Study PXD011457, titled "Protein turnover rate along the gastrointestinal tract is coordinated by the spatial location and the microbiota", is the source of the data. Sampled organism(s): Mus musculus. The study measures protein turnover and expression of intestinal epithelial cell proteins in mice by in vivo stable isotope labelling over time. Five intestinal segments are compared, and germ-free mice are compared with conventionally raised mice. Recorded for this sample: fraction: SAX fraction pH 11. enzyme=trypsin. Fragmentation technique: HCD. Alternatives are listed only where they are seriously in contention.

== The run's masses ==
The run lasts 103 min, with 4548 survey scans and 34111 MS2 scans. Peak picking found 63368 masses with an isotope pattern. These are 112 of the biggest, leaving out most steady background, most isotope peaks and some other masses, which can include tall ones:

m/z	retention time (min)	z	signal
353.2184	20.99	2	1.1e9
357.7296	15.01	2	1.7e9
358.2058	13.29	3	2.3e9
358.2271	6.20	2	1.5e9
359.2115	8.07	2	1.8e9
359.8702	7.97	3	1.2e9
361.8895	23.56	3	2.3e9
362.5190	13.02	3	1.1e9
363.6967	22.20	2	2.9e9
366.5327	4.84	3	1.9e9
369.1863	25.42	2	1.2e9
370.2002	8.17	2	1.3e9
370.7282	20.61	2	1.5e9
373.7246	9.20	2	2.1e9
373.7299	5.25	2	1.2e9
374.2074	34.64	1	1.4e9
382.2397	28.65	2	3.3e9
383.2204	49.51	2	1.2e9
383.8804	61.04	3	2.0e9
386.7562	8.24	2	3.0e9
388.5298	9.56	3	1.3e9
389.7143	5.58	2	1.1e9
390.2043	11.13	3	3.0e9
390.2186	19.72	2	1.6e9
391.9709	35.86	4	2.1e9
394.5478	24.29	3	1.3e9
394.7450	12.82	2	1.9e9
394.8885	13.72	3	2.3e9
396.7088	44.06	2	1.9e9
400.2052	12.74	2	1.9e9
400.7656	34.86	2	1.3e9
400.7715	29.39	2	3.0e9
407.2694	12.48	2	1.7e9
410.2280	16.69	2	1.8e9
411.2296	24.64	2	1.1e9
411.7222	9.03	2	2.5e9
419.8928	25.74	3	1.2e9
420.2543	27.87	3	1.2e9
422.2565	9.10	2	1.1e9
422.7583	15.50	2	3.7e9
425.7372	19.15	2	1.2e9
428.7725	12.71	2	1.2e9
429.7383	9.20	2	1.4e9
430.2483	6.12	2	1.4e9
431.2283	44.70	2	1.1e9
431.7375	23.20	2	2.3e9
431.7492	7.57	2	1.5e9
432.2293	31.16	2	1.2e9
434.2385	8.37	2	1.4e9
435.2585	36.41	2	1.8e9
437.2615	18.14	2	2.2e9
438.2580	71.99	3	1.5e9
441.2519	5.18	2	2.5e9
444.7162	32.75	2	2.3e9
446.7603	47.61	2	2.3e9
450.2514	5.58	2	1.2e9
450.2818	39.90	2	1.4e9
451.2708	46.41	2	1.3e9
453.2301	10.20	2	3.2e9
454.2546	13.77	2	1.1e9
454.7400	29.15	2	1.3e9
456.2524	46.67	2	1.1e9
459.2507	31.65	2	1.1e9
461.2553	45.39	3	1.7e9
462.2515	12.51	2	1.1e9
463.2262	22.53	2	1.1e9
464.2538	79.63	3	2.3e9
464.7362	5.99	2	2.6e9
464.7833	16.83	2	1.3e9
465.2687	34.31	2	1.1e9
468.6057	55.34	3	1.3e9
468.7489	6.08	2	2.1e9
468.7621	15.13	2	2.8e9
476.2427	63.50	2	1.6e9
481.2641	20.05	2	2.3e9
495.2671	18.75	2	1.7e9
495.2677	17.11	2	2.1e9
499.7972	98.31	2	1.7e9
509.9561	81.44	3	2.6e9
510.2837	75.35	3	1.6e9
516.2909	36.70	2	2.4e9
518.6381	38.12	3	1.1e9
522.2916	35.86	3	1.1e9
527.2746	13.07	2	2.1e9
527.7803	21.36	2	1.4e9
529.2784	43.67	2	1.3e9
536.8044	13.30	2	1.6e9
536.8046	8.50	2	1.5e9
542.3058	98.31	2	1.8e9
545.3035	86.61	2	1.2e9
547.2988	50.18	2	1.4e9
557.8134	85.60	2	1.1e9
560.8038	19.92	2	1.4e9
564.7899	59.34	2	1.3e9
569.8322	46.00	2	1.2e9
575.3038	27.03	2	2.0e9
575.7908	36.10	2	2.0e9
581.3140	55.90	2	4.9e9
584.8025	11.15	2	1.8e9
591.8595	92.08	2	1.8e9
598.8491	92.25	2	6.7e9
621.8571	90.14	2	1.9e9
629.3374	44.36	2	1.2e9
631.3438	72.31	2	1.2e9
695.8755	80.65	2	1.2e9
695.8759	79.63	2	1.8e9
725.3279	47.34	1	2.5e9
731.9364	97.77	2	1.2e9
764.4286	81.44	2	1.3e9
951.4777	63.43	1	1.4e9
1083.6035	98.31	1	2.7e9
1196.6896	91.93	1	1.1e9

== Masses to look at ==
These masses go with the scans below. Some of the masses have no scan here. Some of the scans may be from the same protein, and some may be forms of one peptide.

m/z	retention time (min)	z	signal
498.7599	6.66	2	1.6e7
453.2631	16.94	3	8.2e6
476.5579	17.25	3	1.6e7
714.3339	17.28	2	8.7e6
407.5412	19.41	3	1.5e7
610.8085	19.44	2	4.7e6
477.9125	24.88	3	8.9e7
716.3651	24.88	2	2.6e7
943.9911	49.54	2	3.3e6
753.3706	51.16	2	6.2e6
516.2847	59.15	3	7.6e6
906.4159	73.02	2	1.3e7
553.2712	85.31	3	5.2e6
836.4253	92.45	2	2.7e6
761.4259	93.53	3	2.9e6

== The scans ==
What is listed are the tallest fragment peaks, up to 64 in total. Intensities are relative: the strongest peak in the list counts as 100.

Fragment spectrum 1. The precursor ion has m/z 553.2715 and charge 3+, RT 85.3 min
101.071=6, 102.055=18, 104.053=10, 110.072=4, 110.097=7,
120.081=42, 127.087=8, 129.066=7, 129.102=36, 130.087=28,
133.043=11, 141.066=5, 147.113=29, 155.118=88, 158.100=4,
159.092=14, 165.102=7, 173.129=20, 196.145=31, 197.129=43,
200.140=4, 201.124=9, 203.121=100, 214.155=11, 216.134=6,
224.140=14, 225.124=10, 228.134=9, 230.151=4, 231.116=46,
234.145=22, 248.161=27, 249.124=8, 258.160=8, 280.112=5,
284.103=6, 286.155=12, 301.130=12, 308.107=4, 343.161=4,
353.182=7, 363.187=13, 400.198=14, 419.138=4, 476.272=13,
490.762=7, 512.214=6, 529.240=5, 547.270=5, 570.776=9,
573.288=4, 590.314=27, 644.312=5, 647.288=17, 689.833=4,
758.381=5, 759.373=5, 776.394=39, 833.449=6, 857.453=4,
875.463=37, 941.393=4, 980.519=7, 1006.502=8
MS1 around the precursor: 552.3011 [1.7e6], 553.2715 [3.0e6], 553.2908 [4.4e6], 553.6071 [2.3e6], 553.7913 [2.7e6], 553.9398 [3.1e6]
Rank 1: QLEFC[Carbamidomethyl]FSRENLSK (0.99)
Interpreted peaks:
101.071=6 a1, 102.055=18 imm. E, 104.053=10 ?, 110.072=4 ?, 110.097=7 ?,
120.081=42 imm. F, 127.087=8 ?, 129.066=7 ?, 129.102=36 y1-H2O, 130.087=28 y1-NH3,
133.043=11 imm. C(cam), 141.066=5 ?, 147.113=29 y1, 155.118=88 ?, 158.100=4 ?,
159.092=14 ?, 165.102=7 ?, 173.129=20 ?, 196.145=31 ?, 197.129=43 ?,
200.140=4 ?, 201.124=9 ?, 203.121=100 ?, 214.155=11 a2, 216.134=6 y2-H2O,
224.140=14 b2-H2O, 225.124=10 b2-NH3, 228.134=9 ?, 230.151=4 ?, 231.116=46 ?,
234.145=22 y2, 248.161=27 ?, 249.124=8 ?, 258.160=8 ?, 280.112=5 ?,
284.103=6 ?, 286.155=12 ?, 301.130=12 ?, 308.107=4 ?, 343.161=4 ?,
353.182=7 b3-H2O, 363.187=13 ?, 400.198=14 ?, 419.138=4 ?, 476.272=13 ?,
490.762=7 y8++, 512.214=6 ?, 529.240=5 ?, 547.270=5 prec-H2O+++, 570.776=9 y9++,
573.288=4 y5-NH3, 590.314=27 y5, 644.312=5 y10++, 647.288=17 b10-H2O++, 689.833=4 ?,
758.381=5 ?, 759.373=5 ?, 776.394=39 ?, 833.449=6 y7, 857.453=4 ?,
875.463=37 ?, 941.393=4 ?, 980.519=7 y8, 1006.502=8 ?
Likely also present: VMVWNLDTK [z=2] - 231.116 b2; 248.161 y2; 363.187 y3; 476.272 y4; 776.394 y6; 875.463 y7; 1006.502 y8

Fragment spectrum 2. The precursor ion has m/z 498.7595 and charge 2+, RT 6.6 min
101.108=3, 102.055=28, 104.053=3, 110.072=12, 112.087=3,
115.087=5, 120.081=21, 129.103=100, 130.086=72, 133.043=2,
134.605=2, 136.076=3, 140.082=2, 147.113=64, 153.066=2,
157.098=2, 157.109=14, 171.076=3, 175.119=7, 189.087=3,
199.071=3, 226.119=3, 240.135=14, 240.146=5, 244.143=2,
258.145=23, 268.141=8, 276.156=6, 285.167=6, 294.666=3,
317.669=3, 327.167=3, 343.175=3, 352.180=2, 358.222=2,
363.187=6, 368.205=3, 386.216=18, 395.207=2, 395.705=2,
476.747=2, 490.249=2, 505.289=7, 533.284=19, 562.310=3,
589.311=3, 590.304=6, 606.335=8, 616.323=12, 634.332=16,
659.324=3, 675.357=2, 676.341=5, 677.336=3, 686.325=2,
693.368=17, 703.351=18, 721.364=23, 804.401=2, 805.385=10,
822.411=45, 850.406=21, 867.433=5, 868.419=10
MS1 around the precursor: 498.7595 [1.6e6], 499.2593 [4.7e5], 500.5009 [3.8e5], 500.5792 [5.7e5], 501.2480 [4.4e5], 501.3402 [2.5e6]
Rank 1: RQTFTSEK (0.99)
Interpreted peaks:
101.108=3 imm. K, 102.055=28 imm. E, 104.053=3 ?, 110.072=12 ?, 112.087=3 imm. R-NH3,
115.087=5 ?, 120.081=21 imm. F, 129.103=100 y1-H2O, 130.086=72 y1-NH3, 133.043=2 ?,
134.605=2 ?, 136.076=3 ?, 140.082=2 ?, 147.113=64 y1, 153.066=2 ?,
157.098=2 ?, 157.109=14 ?, 171.076=3 int(TS-H2O), 175.119=7 ?, 189.087=3 int(TS),
199.071=3 ?, 226.119=3 ?, 240.135=14 ?, 240.146=5 ?, 244.143=2 ?,
258.145=23 y2-H2O, 268.141=8 b2-NH3, 276.156=6 y2, 285.167=6 b2, 294.666=3 ?,
317.669=3 b5++, 327.167=3 ?, 343.175=3 ?, 352.180=2 b6-H2O++, 358.222=2 a3,
363.187=6 y3, 368.205=3 b3-H2O, 386.216=18 b3, 395.207=2 ?, 395.705=2 ?,
476.747=2 ?, 490.249=2 prec-NH3++, 505.289=7 a4, 533.284=19 b4, 562.310=3 ?,
589.311=3 ?, 590.304=6 ?, 606.335=8 a5, 616.323=12 b5-H2O, 634.332=16 b5,
659.324=3 ?, 675.357=2 ?, 676.341=5 ?, 677.336=3 ?, 686.325=2 ?,
693.368=17 a6, 703.351=18 b6-H2O, 721.364=23 b6, 804.401=2 ?, 805.385=10 ?,
822.411=45 a7, 850.406=21 b7, 867.433=5 ?, 868.419=10 ?

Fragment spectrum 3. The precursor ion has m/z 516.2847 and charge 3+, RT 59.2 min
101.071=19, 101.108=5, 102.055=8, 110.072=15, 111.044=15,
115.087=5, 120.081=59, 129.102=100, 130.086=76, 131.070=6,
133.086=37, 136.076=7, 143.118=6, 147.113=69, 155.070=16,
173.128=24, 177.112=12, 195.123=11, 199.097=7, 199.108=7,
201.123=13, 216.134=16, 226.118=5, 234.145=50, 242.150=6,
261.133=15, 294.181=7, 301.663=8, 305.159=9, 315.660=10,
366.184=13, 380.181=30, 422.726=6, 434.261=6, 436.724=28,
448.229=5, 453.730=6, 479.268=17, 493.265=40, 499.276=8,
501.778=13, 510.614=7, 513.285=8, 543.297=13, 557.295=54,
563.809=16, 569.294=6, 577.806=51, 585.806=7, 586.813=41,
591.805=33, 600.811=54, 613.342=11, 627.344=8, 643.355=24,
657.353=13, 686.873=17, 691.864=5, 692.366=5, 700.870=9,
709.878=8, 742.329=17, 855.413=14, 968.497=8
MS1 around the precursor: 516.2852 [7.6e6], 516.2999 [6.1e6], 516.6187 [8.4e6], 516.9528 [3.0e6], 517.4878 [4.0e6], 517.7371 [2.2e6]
Rank 1: MRRGEELLQSLSK (0.99)
Interpreted peaks:
101.071=19 imm. Q, 101.108=5 imm. K, 102.055=8 imm. E, 110.072=15 ?, 111.044=15 ?,
115.087=5 ?, 120.081=59 ?, 129.102=100 y1-H2O, 130.086=76 y1-NH3, 131.070=6 ?,
133.086=37 ?, 136.076=7 ?, 143.118=6 ?, 147.113=69 y1, 155.070=16 ?,
173.128=24 int(SL-CO), 177.112=12 ?, 195.123=11 ?, 199.097=7 ?, 199.108=7 ?,
201.123=13 int(SL), 216.134=16 y2-H2O, 226.118=5 ?, 234.145=50 y2, 242.150=6 int(LQ),
261.133=15 ?, 294.181=7 ?, 301.663=8 ?, 305.159=9 ?, 315.660=10 b5++,
366.184=13 ?, 380.181=30 b6++, 422.726=6 ?, 434.261=6 y4, 436.724=28 b7++,
448.229=5 ?, 453.730=6 ?, 479.268=17 ?, 493.265=40 b8++, 499.276=8 int(RRGE),
501.778=13 ?, 510.614=7 ?, 513.285=8 ?, 543.297=13 y10-H2O++, 557.295=54 b9++,
563.809=16 ?, 569.294=6 ?, 577.806=51 ?, 585.806=7 ?, 586.813=41 ?,
591.805=33 b10-H2O++, 600.811=54 b10++, 613.342=11 ?, 627.344=8 ?, 643.355=24 ?,
657.353=13 b11++, 686.873=17 ?, 691.864=5 b12-H2O++, 692.366=5 b12-H2O++ iso1, 700.870=9 b12++,
709.878=8 ?, 742.329=17 b6-NH3, 855.413=14 b7-NH3, 968.497=8 b8-NH3

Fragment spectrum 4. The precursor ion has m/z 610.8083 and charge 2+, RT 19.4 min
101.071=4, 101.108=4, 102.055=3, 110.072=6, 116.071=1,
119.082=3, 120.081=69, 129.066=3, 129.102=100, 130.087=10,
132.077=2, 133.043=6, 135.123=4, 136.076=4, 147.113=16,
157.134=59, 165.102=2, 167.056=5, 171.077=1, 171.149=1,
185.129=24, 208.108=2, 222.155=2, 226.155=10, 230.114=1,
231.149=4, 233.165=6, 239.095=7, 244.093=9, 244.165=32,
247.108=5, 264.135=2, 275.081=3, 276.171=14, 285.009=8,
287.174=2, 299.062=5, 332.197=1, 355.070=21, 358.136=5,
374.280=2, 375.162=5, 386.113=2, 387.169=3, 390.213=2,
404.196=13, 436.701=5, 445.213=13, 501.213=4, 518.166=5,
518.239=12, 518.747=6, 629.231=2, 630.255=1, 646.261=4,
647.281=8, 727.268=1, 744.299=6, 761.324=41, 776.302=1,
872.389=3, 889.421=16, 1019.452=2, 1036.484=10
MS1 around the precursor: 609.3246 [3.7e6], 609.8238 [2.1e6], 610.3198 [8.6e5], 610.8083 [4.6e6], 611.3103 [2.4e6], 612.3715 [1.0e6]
Rank 1: ALFKNENC[Carbamidomethyl]PK (0.99)
Interpreted peaks:
101.071=4 ?, 101.108=4 imm. K, 102.055=3 imm. E, 110.072=6 ?, 116.071=1 ?,
119.082=3 ?, 120.081=69 imm. F, 129.066=3 ?, 129.102=100 y1-H2O, 130.087=10 y1-NH3,
132.077=2 ?, 133.043=6 imm. C(cam), 135.123=4 ?, 136.076=4 ?, 147.113=16 y1,
157.134=59 a2, 165.102=2 ?, 167.056=5 ?, 171.077=1 ?, 171.149=1 ?,
185.129=24 b2, 208.108=2 ?, 222.155=2 ?, 226.155=10 y2-H2O, 230.114=1 ?,
231.149=4 ?, 233.165=6 ?, 239.095=7 ?, 244.093=9 int(NE), 244.165=32 y2,
247.108=5 ?, 264.135=2 ?, 275.081=3 int(NC[Carbamidomethyl]), 276.171=14 int(FK), 285.009=8 ?,
287.174=2 ?, 299.062=5 ?, 332.197=1 b3, 355.070=21 ?, 358.136=5 int(NEN),
374.280=2 ?, 375.162=5 ?, 386.113=2 ?, 387.169=3 y3-NH3, 390.213=2 int(FKN),
404.196=13 y3, 436.701=5 y7-NH3++, 445.213=13 y7++, 501.213=4 y4-NH3, 518.166=5 int(NENC[Carbamidomethyl]),
518.239=12 y4, 518.747=6 y8++, 629.231=2 ?, 630.255=1 y5-NH3, 646.261=4 ?,
647.281=8 y5, 727.268=1 ?, 744.299=6 y6-NH3, 761.324=41 y6, 776.302=1 ?,
872.389=3 y7-NH3, 889.421=16 y7, 1019.452=2 y8-NH3, 1036.484=10 y8

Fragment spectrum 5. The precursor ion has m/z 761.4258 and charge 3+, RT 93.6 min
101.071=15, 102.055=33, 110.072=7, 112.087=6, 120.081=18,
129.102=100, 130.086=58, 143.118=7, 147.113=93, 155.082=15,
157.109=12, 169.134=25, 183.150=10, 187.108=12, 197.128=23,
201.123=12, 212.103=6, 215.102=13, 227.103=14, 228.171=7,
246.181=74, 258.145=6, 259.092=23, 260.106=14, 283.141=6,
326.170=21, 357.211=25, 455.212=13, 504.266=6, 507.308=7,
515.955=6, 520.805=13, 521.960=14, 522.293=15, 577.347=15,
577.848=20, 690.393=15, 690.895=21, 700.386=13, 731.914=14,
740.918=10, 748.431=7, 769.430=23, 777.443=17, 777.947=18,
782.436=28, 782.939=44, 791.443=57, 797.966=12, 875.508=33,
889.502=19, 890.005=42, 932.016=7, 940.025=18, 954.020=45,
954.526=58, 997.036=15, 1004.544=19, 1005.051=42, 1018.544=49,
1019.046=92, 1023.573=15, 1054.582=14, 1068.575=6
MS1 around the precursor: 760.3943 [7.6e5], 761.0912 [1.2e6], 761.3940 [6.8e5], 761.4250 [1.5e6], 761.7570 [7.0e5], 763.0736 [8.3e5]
Rank 1: RC[Carbamidomethyl]IVILREIPETTPVEEVK isolated at M+1 (0.99)
Interpreted peaks:
101.071=15 ?, 102.055=33 imm. E, 110.072=7 ?, 112.087=6 imm. R-NH3, 120.081=18 ?,
129.102=100 y1-H2O, 130.086=58 y1-NH3, 143.118=7 ?, 147.113=93 y1, 155.082=15 ?,
157.109=12 ?, 169.134=25 ?, 183.150=10 ?, 187.108=12 ?, 197.128=23 ?,
201.123=12 ?, 212.103=6 ?, 215.102=13 ?, 227.103=14 ?, 228.171=7 y2-H2O,
246.181=74 y2, 258.145=6 ?, 259.092=23 ?, 260.106=14 ?, 283.141=6 ?,
326.170=21 int(PVE), 357.211=25 y3-H2O, 455.212=13 int(PVEE), 504.266=6 y4, 507.308=7 ?,
515.955=6 ?, 520.805=13 b8++, 521.960=14 ?, 522.293=15 ?, 577.347=15 b9++,
577.848=20 b9++ iso1, 690.393=15 b11++, 690.895=21 b11++ iso1, 700.386=13 y6, 731.914=14 b12-H2O++,
740.918=10 b12++, 748.431=7 ?, 769.430=23 ?, 777.443=17 ?, 777.947=18 ?,
782.436=28 b13-H2O++, 782.939=44 b13-H2O++ iso1, 791.443=57 b13++, 797.966=12 ?, 875.508=33 ?,
889.502=19 b15++, 890.005=42 b15++ iso1, 932.016=7 ?, 940.025=18 ?, 954.020=45 b16++,
954.526=58 b16++ iso1, 997.036=15 ?, 1004.544=19 ?, 1005.051=42 ?, 1018.544=49 b17++,
1019.046=92 b17++ iso1, 1023.573=15 b8-NH3, 1054.582=14 ?, 1068.575=6 ?

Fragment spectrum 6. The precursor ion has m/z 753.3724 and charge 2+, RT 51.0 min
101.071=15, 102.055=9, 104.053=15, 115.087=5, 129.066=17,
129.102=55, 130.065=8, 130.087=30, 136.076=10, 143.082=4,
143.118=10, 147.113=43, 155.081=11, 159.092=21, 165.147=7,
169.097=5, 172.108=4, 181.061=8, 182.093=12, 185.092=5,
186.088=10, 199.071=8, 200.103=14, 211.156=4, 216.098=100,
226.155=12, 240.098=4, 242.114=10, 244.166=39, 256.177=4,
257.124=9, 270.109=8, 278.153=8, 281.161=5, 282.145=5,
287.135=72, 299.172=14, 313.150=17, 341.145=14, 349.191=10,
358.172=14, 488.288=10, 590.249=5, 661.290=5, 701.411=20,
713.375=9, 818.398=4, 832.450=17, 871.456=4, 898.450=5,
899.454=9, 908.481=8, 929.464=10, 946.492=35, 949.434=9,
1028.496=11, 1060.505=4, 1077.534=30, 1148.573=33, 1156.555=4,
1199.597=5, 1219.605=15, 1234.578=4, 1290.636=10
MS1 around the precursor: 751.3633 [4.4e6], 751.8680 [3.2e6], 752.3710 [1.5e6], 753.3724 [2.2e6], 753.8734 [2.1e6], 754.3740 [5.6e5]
Rank 1: TNAAAMNMGRPFPK (0.99)
Interpreted peaks:
101.071=15 ?, 102.055=9 ?, 104.053=15 imm. M, 115.087=5 int(AA-CO), 129.066=17 ?,
129.102=55 y1-H2O, 130.065=8 ?, 130.087=30 y1-NH3, 136.076=10 ?, 143.082=4 int(AA),
143.118=10 ?, 147.113=43 y1, 155.081=11 ?, 159.092=21 ?, 165.147=7 ?,
169.097=5 ?, 172.108=4 ?, 181.061=8 ?, 182.093=12 ?, 185.092=5 ?,
186.088=10 int(NA), 199.071=8 b2-NH3, 200.103=14 ?, 211.156=4 ?, 216.098=100 b2,
226.155=12 y2-H2O, 240.098=4 ?, 242.114=10 ?, 244.166=39 y2, 256.177=4 ?,
257.124=9 int(NAA), 270.109=8 b3-NH3, 278.153=8 ?, 281.161=5 ?, 282.145=5 ?,
287.135=72 b3, 299.172=14 ?, 313.150=17 ?, 341.145=14 b4-NH3, 349.191=10 ?,
358.172=14 b4, 488.288=10 y4, 590.249=5 ?, 661.290=5 ?, 701.411=20 y6,
713.375=9 ?, 818.398=4 ?, 832.450=17 y7, 871.456=4 ?, 898.450=5 ?,
899.454=9 ?, 908.481=8 ?, 929.464=10 y8-NH3, 946.492=35 y8, 949.434=9 ?,
1028.496=11 ?, 1060.505=4 y9-NH3, 1077.534=30 y9, 1148.573=33 y10, 1156.555=4 ?,
1199.597=5 ?, 1219.605=15 y11, 1234.578=4 ?, 1290.636=10 y12

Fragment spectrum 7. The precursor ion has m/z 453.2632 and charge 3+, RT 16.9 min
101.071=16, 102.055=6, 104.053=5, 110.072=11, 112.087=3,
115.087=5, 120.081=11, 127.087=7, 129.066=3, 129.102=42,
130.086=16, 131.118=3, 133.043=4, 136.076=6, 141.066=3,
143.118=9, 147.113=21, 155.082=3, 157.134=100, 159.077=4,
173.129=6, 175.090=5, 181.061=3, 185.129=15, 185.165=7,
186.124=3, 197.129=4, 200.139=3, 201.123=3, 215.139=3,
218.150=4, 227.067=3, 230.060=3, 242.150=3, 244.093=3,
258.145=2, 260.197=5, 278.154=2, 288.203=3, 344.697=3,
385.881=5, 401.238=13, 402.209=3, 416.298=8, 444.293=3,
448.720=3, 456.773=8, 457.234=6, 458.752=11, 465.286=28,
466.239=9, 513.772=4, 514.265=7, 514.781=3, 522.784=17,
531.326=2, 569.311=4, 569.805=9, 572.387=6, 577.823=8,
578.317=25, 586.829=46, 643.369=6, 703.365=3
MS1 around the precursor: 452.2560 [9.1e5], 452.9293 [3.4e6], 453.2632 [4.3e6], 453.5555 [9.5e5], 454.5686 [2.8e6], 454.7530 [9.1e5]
Rank 1: ALQDSNRGVRLK isolated at M+1 (0.99)
Interpreted peaks:
101.071=16 imm. Q, 102.055=6 ?, 104.053=5 ?, 110.072=11 ?, 112.087=3 imm. R-NH3,
115.087=5 ?, 120.081=11 ?, 127.087=7 ?, 129.066=3 ?, 129.102=42 y1-H2O,
130.086=16 y1-NH3, 131.118=3 ?, 133.043=4 ?, 136.076=6 ?, 141.066=3 ?,
143.118=9 ?, 147.113=21 y1, 155.082=3 ?, 157.134=100 a2, 159.077=4 ?,
173.129=6 ?, 175.090=5 ?, 181.061=3 ?, 185.129=15 b2, 185.165=7 ?,
186.124=3 ?, 197.129=4 ?, 200.139=3 y3-NH3++, 201.123=3 ?, 215.139=3 ?,
218.150=4 ?, 227.067=3 ?, 230.060=3 ?, 242.150=3 int(LQ), 244.093=3 int(QD),
258.145=2 ?, 260.197=5 y2, 278.154=2 ?, 288.203=3 ?, 344.697=3 ?,
385.881=5 ?, 401.238=13 ?, 402.209=3 ?, 416.298=8 y3, 444.293=3 ?,
448.720=3 ?, 456.773=8 y8-NH3++, 457.234=6 ?, 458.752=11 ?, 465.286=28 y8++,
466.239=9 ?, 513.772=4 ?, 514.265=7 ?, 514.781=3 ?, 522.784=17 ?,
531.326=2 ?, 569.311=4 ?, 569.805=9 ?, 572.387=6 y5, 577.823=8 y10-H2O++,
578.317=25 y10-NH3++, 586.829=46 y10++, 643.369=6 y11++, 703.365=3 ?

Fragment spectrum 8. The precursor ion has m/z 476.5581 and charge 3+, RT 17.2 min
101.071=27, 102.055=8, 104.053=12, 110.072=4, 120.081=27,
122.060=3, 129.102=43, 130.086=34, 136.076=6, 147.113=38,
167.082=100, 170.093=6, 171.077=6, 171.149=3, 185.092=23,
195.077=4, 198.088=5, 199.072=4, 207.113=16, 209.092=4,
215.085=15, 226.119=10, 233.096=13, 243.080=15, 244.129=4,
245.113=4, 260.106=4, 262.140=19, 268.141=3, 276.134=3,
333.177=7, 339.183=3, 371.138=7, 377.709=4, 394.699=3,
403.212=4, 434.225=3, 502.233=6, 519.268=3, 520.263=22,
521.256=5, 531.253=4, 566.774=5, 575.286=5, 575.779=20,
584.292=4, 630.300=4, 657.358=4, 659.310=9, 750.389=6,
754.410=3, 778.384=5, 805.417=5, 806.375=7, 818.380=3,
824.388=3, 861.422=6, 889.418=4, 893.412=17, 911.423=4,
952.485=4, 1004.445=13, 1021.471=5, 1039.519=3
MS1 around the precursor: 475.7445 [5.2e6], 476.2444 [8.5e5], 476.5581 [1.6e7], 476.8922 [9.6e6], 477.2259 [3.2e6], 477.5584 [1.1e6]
Rank 1: EMQSFQRSTADK (0.99)
Interpreted peaks:
101.071=27 imm. Q, 102.055=8 a1, 104.053=12 imm. M, 110.072=4 ?, 120.081=27 imm. F,
122.060=3 ?, 129.102=43 y1-H2O, 130.086=34 y1-NH3, 136.076=6 ?, 147.113=38 y1,
167.082=100 ?, 170.093=6 ?, 171.077=6 ?, 171.149=3 ?, 185.092=23 ?,
195.077=4 ?, 198.088=5 ?, 199.072=4 ?, 207.113=16 ?, 209.092=4 ?,
215.085=15 ?, 226.119=10 ?, 233.096=13 a2, 243.080=15 b2-H2O, 244.129=4 y2-H2O,
245.113=4 y2-NH3, 260.106=4 ?, 262.140=19 y2, 268.141=3 ?, 276.134=3 ?,
333.177=7 y3, 339.183=3 y6++, 371.138=7 b3-H2O, 377.709=4 ?, 394.699=3 y7-NH3++,
403.212=4 y7++, 434.225=3 y4, 502.233=6 ?, 519.268=3 int(SFQR), 520.263=22 y9++,
521.256=5 y5, 531.253=4 ?, 566.774=5 ?, 575.286=5 y10-H2O++, 575.779=20 y10-NH3++,
584.292=4 y10++, 630.300=4 ?, 657.358=4 ?, 659.310=9 ?, 750.389=6 ?,
754.410=3 ?, 778.384=5 ?, 805.417=5 y7, 806.375=7 ?, 818.380=3 ?,
824.388=3 ?, 861.422=6 ?, 889.418=4 ?, 893.412=17 ?, 911.423=4 ?,
952.485=4 y8, 1004.445=13 ?, 1021.471=5 ?, 1039.519=3 y9

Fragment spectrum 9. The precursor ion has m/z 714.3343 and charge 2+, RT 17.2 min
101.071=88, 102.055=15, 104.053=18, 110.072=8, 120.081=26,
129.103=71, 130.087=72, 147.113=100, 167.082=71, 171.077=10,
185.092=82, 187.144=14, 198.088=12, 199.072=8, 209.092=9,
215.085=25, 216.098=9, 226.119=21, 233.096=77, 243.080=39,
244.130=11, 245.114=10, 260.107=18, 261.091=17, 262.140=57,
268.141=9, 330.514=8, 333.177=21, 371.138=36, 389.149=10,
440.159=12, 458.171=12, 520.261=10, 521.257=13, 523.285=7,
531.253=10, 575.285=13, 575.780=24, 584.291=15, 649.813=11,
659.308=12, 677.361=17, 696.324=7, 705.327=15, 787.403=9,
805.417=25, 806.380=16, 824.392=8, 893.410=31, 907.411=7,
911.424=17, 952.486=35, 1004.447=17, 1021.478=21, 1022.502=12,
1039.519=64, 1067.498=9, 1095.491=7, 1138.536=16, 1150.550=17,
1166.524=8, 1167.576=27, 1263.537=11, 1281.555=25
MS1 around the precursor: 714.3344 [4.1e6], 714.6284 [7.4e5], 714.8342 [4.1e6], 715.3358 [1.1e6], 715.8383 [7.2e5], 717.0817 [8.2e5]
The same neutral mass as scan 8, in a different charge state and at about the same time. Shared peaks include scan 8's y2, y3, y5, y7, y8, y9, y9++ and y10++.
Rank 1: EMQSFQRSTADK (0.99)
Interpreted peaks:
101.071=88 imm. Q, 102.055=15 a1, 104.053=18 imm. M, 110.072=8 ?, 120.081=26 imm. F,
129.103=71 y1-H2O, 130.087=72 y1-NH3, 147.113=100 y1, 167.082=71 ?, 171.077=10 ?,
185.092=82 ?, 187.144=14 ?, 198.088=12 int(QS-H2O), 199.072=8 ?, 209.092=9 ?,
215.085=25 ?, 216.098=9 int(QS), 226.119=21 ?, 233.096=77 a2, 243.080=39 b2-H2O,
244.130=11 y2-H2O, 245.114=10 y2-NH3, 260.107=18 int(MQ), 261.091=17 b2, 262.140=57 y2,
268.141=9 ?, 330.514=8 ?, 333.177=21 y3, 371.138=36 b3-H2O, 389.149=10 b3,
440.159=12 ?, 458.171=12 b4-H2O, 520.261=10 y9++, 521.257=13 y5, 523.285=7 ?,
531.253=10 ?, 575.285=13 y10-H2O++, 575.780=24 y10-NH3++, 584.291=15 y10++, 649.813=11 y11++,
659.308=12 ?, 677.361=17 y6, 696.324=7 ?, 705.327=15 prec-H2O++, 787.403=9 y7-H2O,
805.417=25 y7, 806.380=16 ?, 824.392=8 ?, 893.410=31 ?, 907.411=7 b7,
911.424=17 ?, 952.486=35 y8, 1004.447=17 ?, 1021.478=21 ?, 1022.502=12 ?,
1039.519=64 y9, 1067.498=9 a9, 1095.491=7 b9, 1138.536=16 a10, 1150.550=17 y10-NH3,
1166.524=8 b10, 1167.576=27 y10, 1263.537=11 b11-H2O, 1281.555=25 b11

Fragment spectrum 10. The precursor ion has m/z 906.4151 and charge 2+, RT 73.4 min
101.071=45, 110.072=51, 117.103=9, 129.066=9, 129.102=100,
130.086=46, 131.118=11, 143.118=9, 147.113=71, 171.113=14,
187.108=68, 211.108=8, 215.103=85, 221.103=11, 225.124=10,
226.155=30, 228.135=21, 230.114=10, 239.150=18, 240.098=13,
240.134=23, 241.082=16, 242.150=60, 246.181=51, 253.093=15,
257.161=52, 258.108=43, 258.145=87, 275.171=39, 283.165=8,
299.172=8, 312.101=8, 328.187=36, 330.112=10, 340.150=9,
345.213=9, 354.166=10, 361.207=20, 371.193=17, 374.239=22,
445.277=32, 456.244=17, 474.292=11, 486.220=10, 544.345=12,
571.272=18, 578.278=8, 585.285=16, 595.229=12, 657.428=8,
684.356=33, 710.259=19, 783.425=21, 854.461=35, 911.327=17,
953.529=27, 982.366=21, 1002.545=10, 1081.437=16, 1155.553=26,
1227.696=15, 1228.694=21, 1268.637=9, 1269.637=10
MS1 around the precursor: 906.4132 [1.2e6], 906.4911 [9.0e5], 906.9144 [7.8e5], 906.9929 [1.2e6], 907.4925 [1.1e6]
Rank 1: C[Pyro-carbamidomethyl]SVQHDSNAVQELDVK (0.70) / anything else (0.30)
Interpreted peaks:
101.071=45 imm. Q, 110.072=51 imm. H, 117.103=9 ?, 129.066=9 ?, 129.102=100 y1-H2O,
130.086=46 y1-NH3, 131.118=11 ?, 143.118=9 ?, 147.113=71 y1, 171.113=14 ?,
187.108=68 ?, 211.108=8 ?, 215.103=85 ?, 221.103=11 ?, 225.124=10 ?,
226.155=30 ?, 228.135=21 ?, 230.114=10 ?, 239.150=18 ?, 240.098=13 ?,
240.134=23 ?, 241.082=16 ?, 242.150=60 ?, 246.181=51 y2, 253.093=15 ?,
257.161=52 ?, 258.108=43 ?, 258.145=87 ?, 275.171=39 ?, 283.165=8 ?,
299.172=8 int(AVQ), 312.101=8 b3-H2O, 328.187=36 int(LDV), 330.112=10 b3, 340.150=9 ?,
345.213=9 ?, 354.166=10 ?, 361.207=20 y3, 371.193=17 int(QEL), 374.239=22 ?,
445.277=32 ?, 456.244=17 ?, 474.292=11 y4, 486.220=10 int(QELD), 544.345=12 ?,
571.272=18 ?, 578.278=8 ?, 585.285=16 ?, 595.229=12 b5, 657.428=8 ?,
684.356=33 ?, 710.259=19 b6, 783.425=21 ?, 854.461=35 ?, 911.327=17 b8,
953.529=27 ?, 982.366=21 b9, 1002.545=10 ?, 1081.437=16 b10, 1155.553=26 ?,
1227.696=15 ?, 1228.694=21 ?, 1268.637=9 ?, 1269.637=10 ?

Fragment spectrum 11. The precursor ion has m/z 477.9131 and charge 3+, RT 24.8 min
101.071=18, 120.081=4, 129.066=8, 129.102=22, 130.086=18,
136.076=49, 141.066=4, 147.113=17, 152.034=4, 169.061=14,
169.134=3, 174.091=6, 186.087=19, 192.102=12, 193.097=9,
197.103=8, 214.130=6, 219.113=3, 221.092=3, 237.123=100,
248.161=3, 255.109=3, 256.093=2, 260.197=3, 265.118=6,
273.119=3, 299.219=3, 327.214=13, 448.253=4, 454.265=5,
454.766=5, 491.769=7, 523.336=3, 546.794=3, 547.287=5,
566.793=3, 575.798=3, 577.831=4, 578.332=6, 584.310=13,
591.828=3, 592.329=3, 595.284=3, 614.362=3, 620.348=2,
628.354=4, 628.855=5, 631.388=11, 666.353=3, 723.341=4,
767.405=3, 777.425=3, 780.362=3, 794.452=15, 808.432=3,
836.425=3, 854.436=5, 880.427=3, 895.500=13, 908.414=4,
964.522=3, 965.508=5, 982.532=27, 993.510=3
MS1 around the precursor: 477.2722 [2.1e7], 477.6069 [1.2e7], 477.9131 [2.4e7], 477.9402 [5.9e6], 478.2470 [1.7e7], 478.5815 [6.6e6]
Rank 1: TYGQSTYSRQIK (0.99)
Interpreted peaks:
101.071=18 imm. Q, 120.081=4 ?, 129.066=8 ?, 129.102=22 y1-H2O, 130.086=18 y1-NH3,
136.076=49 imm. Y, 141.066=4 ?, 147.113=17 y1, 152.034=4 ?, 169.061=14 ?,
169.134=3 ?, 174.091=6 ?, 186.087=19 int(GQ), 192.102=12 ?, 193.097=9 int(YG-CO),
197.103=8 ?, 214.130=6 ?, 219.113=3 ?, 221.092=3 int(YG), 237.123=100 a2,
248.161=3 ?, 255.109=3 int(GQS-H2O), 256.093=2 ?, 260.197=3 y2, 265.118=6 b2,
273.119=3 int(GQS), 299.219=3 ?, 327.214=13 ?, 448.253=4 y7++, 454.265=5 ?,
454.766=5 ?, 491.769=7 y8++, 523.336=3 ?, 546.794=3 y9-H2O++, 547.287=5 y9-NH3++,
566.793=3 ?, 575.798=3 y10-NH3++, 577.831=4 ?, 578.332=6 ?, 584.310=13 y10++,
591.828=3 ?, 592.329=3 ?, 595.284=3 ?, 614.362=3 y5-NH3, 620.348=2 ?,
628.354=4 ?, 628.855=5 ?, 631.388=11 y5, 666.353=3 ?, 723.341=4 ?,
767.405=3 ?, 777.425=3 y6-NH3, 780.362=3 ?, 794.452=15 y6, 808.432=3 ?,
836.425=3 ?, 854.436=5 ?, 880.427=3 ?, 895.500=13 y7, 908.414=4 ?,
964.522=3 y8-H2O, 965.508=5 y8-NH3, 982.532=27 y8, 993.510=3 ?

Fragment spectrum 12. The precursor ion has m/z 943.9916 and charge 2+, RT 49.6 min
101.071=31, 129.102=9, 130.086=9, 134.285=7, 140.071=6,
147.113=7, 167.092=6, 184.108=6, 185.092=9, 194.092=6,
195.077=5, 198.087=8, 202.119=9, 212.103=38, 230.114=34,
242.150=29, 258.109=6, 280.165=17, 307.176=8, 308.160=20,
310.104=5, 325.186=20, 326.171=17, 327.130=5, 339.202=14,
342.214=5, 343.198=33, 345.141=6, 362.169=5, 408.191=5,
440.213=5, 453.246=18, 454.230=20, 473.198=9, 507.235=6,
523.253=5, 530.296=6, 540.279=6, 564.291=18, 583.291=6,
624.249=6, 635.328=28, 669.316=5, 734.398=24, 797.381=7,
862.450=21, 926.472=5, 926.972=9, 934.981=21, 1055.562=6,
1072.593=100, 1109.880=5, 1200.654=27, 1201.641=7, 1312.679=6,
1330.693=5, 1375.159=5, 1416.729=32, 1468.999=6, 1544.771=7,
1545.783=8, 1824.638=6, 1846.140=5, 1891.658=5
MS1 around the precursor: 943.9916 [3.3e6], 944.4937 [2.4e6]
Rank 1: QTLQSEQPLQVARC[Carbamidomethyl]TK (0.99)
Interpreted peaks:
101.071=31 a1, 129.102=9 y1-H2O, 130.086=9 y1-NH3, 134.285=7 ?, 140.071=6 ?,
147.113=7 y1, 167.092=6 ?, 184.108=6 ?, 185.092=9 ?, 194.092=6 ?,
195.077=5 ?, 198.087=8 ?, 202.119=9 a2, 212.103=38 b2-H2O, 230.114=34 b2,
242.150=29 int(LQ), 258.109=6 int(EQ), 280.165=17 ?, 307.176=8 ?, 308.160=20 ?,
310.104=5 ?, 325.186=20 b3-H2O, 326.171=17 b3-NH3, 327.130=5 int(QSE-H2O), 339.202=14 int(QPL),
342.214=5 ?, 343.198=33 b3, 345.141=6 int(QSE), 362.169=5 ?, 408.191=5 y3,
440.213=5 ?, 453.246=18 b4-H2O, 454.230=20 b4-NH3, 473.198=9 int(QSEQ), 507.235=6 ?,
523.253=5 ?, 530.296=6 ?, 540.279=6 b5-H2O, 564.291=18 y4, 583.291=6 ?,
624.249=6 ?, 635.328=28 y5, 669.316=5 b6-H2O, 734.398=24 y6, 797.381=7 b7-H2O,
862.450=21 y7, 926.472=5 ?, 926.972=9 ?, 934.981=21 prec-H2O++, 1055.562=6 y9-NH3,
1072.593=100 y9, 1109.880=5 ?, 1200.654=27 y10, 1201.641=7 ?, 1312.679=6 y11-NH3,
1330.693=5 ?, 1375.159=5 ?, 1416.729=32 y12, 1468.999=6 ?, 1544.771=7 y13,
1545.783=8 y13 iso1, 1824.638=6 ?, 1846.140=5 ?, 1891.658=5 ?

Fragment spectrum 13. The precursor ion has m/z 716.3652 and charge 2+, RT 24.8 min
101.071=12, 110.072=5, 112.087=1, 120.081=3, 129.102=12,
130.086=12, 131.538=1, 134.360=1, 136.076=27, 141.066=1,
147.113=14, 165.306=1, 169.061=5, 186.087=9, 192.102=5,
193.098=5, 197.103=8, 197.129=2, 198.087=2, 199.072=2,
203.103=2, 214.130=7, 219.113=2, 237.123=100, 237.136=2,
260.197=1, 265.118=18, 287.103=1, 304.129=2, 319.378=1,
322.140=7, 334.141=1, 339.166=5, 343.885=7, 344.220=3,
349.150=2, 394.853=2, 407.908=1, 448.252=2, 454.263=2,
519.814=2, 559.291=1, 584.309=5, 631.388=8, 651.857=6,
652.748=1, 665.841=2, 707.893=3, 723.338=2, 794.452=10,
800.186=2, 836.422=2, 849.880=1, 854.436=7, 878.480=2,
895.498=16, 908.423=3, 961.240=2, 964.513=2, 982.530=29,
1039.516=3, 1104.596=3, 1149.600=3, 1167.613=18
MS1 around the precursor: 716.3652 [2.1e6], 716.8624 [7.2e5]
Same neutral mass as scan 11, at another charge and at about the same time. Recurring here: scan 11's y1, y2, y5, y6, y7, y7++, y8 and y10++.
Rank 1: TYGQSTYSRQIK (0.99)
Interpreted peaks:
101.071=12 imm. Q, 110.072=5 ?, 112.087=1 imm. R-NH3, 120.081=3 ?, 129.102=12 y1-H2O,
130.086=12 y1-NH3, 131.538=1 ?, 134.360=1 ?, 136.076=27 imm. Y, 141.066=1 ?,
147.113=14 y1, 165.306=1 ?, 169.061=5 ?, 186.087=9 int(GQ), 192.102=5 ?,
193.098=5 ?, 197.103=8 ?, 197.129=2 ?, 198.087=2 ?, 199.072=2 ?,
203.103=2 ?, 214.130=7 ?, 219.113=2 ?, 237.123=100 a2, 237.136=2 ?,
260.197=1 y2, 265.118=18 b2, 287.103=1 ?, 304.129=2 b3-H2O, 319.378=1 ?,
322.140=7 b3, 334.141=1 ?, 339.166=5 ?, 343.885=7 ?, 344.220=3 ?,
349.150=2 int(YGQ), 394.853=2 ?, 407.908=1 ?, 448.252=2 y7++, 454.263=2 ?,
519.814=2 ?, 559.291=1 ?, 584.309=5 y10++, 631.388=8 y5, 651.857=6 ?,
652.748=1 ?, 665.841=2 y11++, 707.893=3 ?, 723.338=2 ?, 794.452=10 y6,
800.186=2 ?, 836.422=2 ?, 849.880=1 ?, 854.436=7 ?, 878.480=2 y7-NH3,
895.498=16 y7, 908.423=3 ?, 961.240=2 ?, 964.513=2 y8-H2O, 982.530=29 y8,
1039.516=3 ?, 1104.596=3 ?, 1149.600=3 y10-H2O, 1167.613=18 y10

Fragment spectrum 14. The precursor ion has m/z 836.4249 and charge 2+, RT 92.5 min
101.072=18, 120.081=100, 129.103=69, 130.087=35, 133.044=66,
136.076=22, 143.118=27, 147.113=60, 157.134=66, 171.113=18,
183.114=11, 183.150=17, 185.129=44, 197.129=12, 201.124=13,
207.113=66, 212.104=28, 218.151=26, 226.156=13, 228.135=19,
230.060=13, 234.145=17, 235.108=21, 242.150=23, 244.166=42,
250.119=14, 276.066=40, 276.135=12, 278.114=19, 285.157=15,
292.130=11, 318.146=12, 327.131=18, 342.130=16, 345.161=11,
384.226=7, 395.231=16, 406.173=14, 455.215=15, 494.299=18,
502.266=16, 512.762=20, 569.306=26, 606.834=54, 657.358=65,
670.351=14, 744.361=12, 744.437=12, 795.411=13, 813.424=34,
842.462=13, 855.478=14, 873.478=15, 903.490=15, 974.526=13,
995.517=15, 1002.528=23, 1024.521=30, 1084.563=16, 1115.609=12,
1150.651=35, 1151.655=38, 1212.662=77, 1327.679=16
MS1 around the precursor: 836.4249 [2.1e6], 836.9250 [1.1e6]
Rank 1: ALC[Carbamidomethyl]DPLEEVREAAAK (0.99)
Interpreted peaks:
101.072=18 ?, 120.081=100 ?, 129.103=69 y1-H2O, 130.087=35 y1-NH3, 133.044=66 imm. C(cam),
136.076=22 ?, 143.118=27 ?, 147.113=60 y1, 157.134=66 a2, 171.113=18 ?,
183.114=11 ?, 183.150=17 ?, 185.129=44 b2, 197.129=12 ?, 201.124=13 y2-NH3,
207.113=66 ?, 212.104=28 ?, 218.151=26 y2, 226.156=13 ?, 228.135=19 ?,
230.060=13 ?, 234.145=17 ?, 235.108=21 ?, 242.150=23 ?, 244.166=42 ?,
250.119=14 ?, 276.066=40 ?, 276.135=12 ?, 278.114=19 ?, 285.157=15 ?,
292.130=11 ?, 318.146=12 ?, 327.131=18 ?, 342.130=16 ?, 345.161=11 b3,
384.226=7 ?, 395.231=16 ?, 406.173=14 ?, 455.215=15 int(DPLE), 494.299=18 ?,
502.266=16 ?, 512.762=20 ?, 569.306=26 ?, 606.834=54 y11++, 657.358=65 ?,
670.351=14 ?, 744.361=12 y13++, 744.437=12 y7, 795.411=13 ?, 813.424=34 ?,
842.462=13 ?, 855.478=14 y8-H2O, 873.478=15 y8, 903.490=15 ?, 974.526=13 ?,
995.517=15 ?, 1002.528=23 y9, 1024.521=30 ?, 1084.563=16 ?, 1115.609=12 y10,
1150.651=35 ?, 1151.655=38 ?, 1212.662=77 y11, 1327.679=16 y12

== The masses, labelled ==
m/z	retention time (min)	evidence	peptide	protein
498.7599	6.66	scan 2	RQTFTSEK	Gcn1
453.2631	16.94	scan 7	ALQDSNRGVRLK isolated at M+1	Gcn1
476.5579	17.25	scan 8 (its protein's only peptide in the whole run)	EMQSFQRSTADK	Npc1l1 (rests on one peptide)
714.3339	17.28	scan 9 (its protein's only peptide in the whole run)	EMQSFQRSTADK	Npc1l1 (rests on one peptide)
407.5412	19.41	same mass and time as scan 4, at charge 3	ALFKNENC[Carbamidomethyl]PK	Larp4
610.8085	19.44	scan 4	ALFKNENC[Carbamidomethyl]PK	Larp4
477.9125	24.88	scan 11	TYGQSTYSRQIK	Psmc2
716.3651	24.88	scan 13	TYGQSTYSRQIK	Psmc2
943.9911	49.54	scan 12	QTLQSEQPLQVARC[Carbamidomethyl]TK	Psmc2
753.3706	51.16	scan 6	TNAAAMNMGRPFPK	Larp4
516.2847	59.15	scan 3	MRRGEELLQSLSK	Gcn1
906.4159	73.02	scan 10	C[Pyro-carbamidomethyl]SVQHDSNAVQELDVK (uncertain)	Igh-VJ558, if the peptide is right
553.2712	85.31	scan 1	QLEFC[Carbamidomethyl]FSRENLSK	Larp4
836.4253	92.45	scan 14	ALC[Carbamidomethyl]DPLEEVREAAAK	Gcn1
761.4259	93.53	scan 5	RC[Carbamidomethyl]IVILREIPETTPVEEVK isolated at M+1	Larp4

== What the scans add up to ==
- Scans 1, 4, 5 and 6: 4 peptides of La-related protein 4 (Larp4, Q8BWW4). These scans cover residues 122-134, 194-222 and 354-367 of its 719 residues.
- Scans 2, 3, 7 and 14: 4 peptides of Stalled ribosome sensor GCN1 (Gcn1, E9PVA8). These scans cover residues 522-529, 2013-2027, 2355-2366 and 2622-2634 of its 2671 residues.
- Scans 11, 12 and 13: 2 peptides of 26S proteasome regulatory subunit 7 (Psmc2, P46471). These scans cover residues 35-46 and 85-100 of its 433 residues.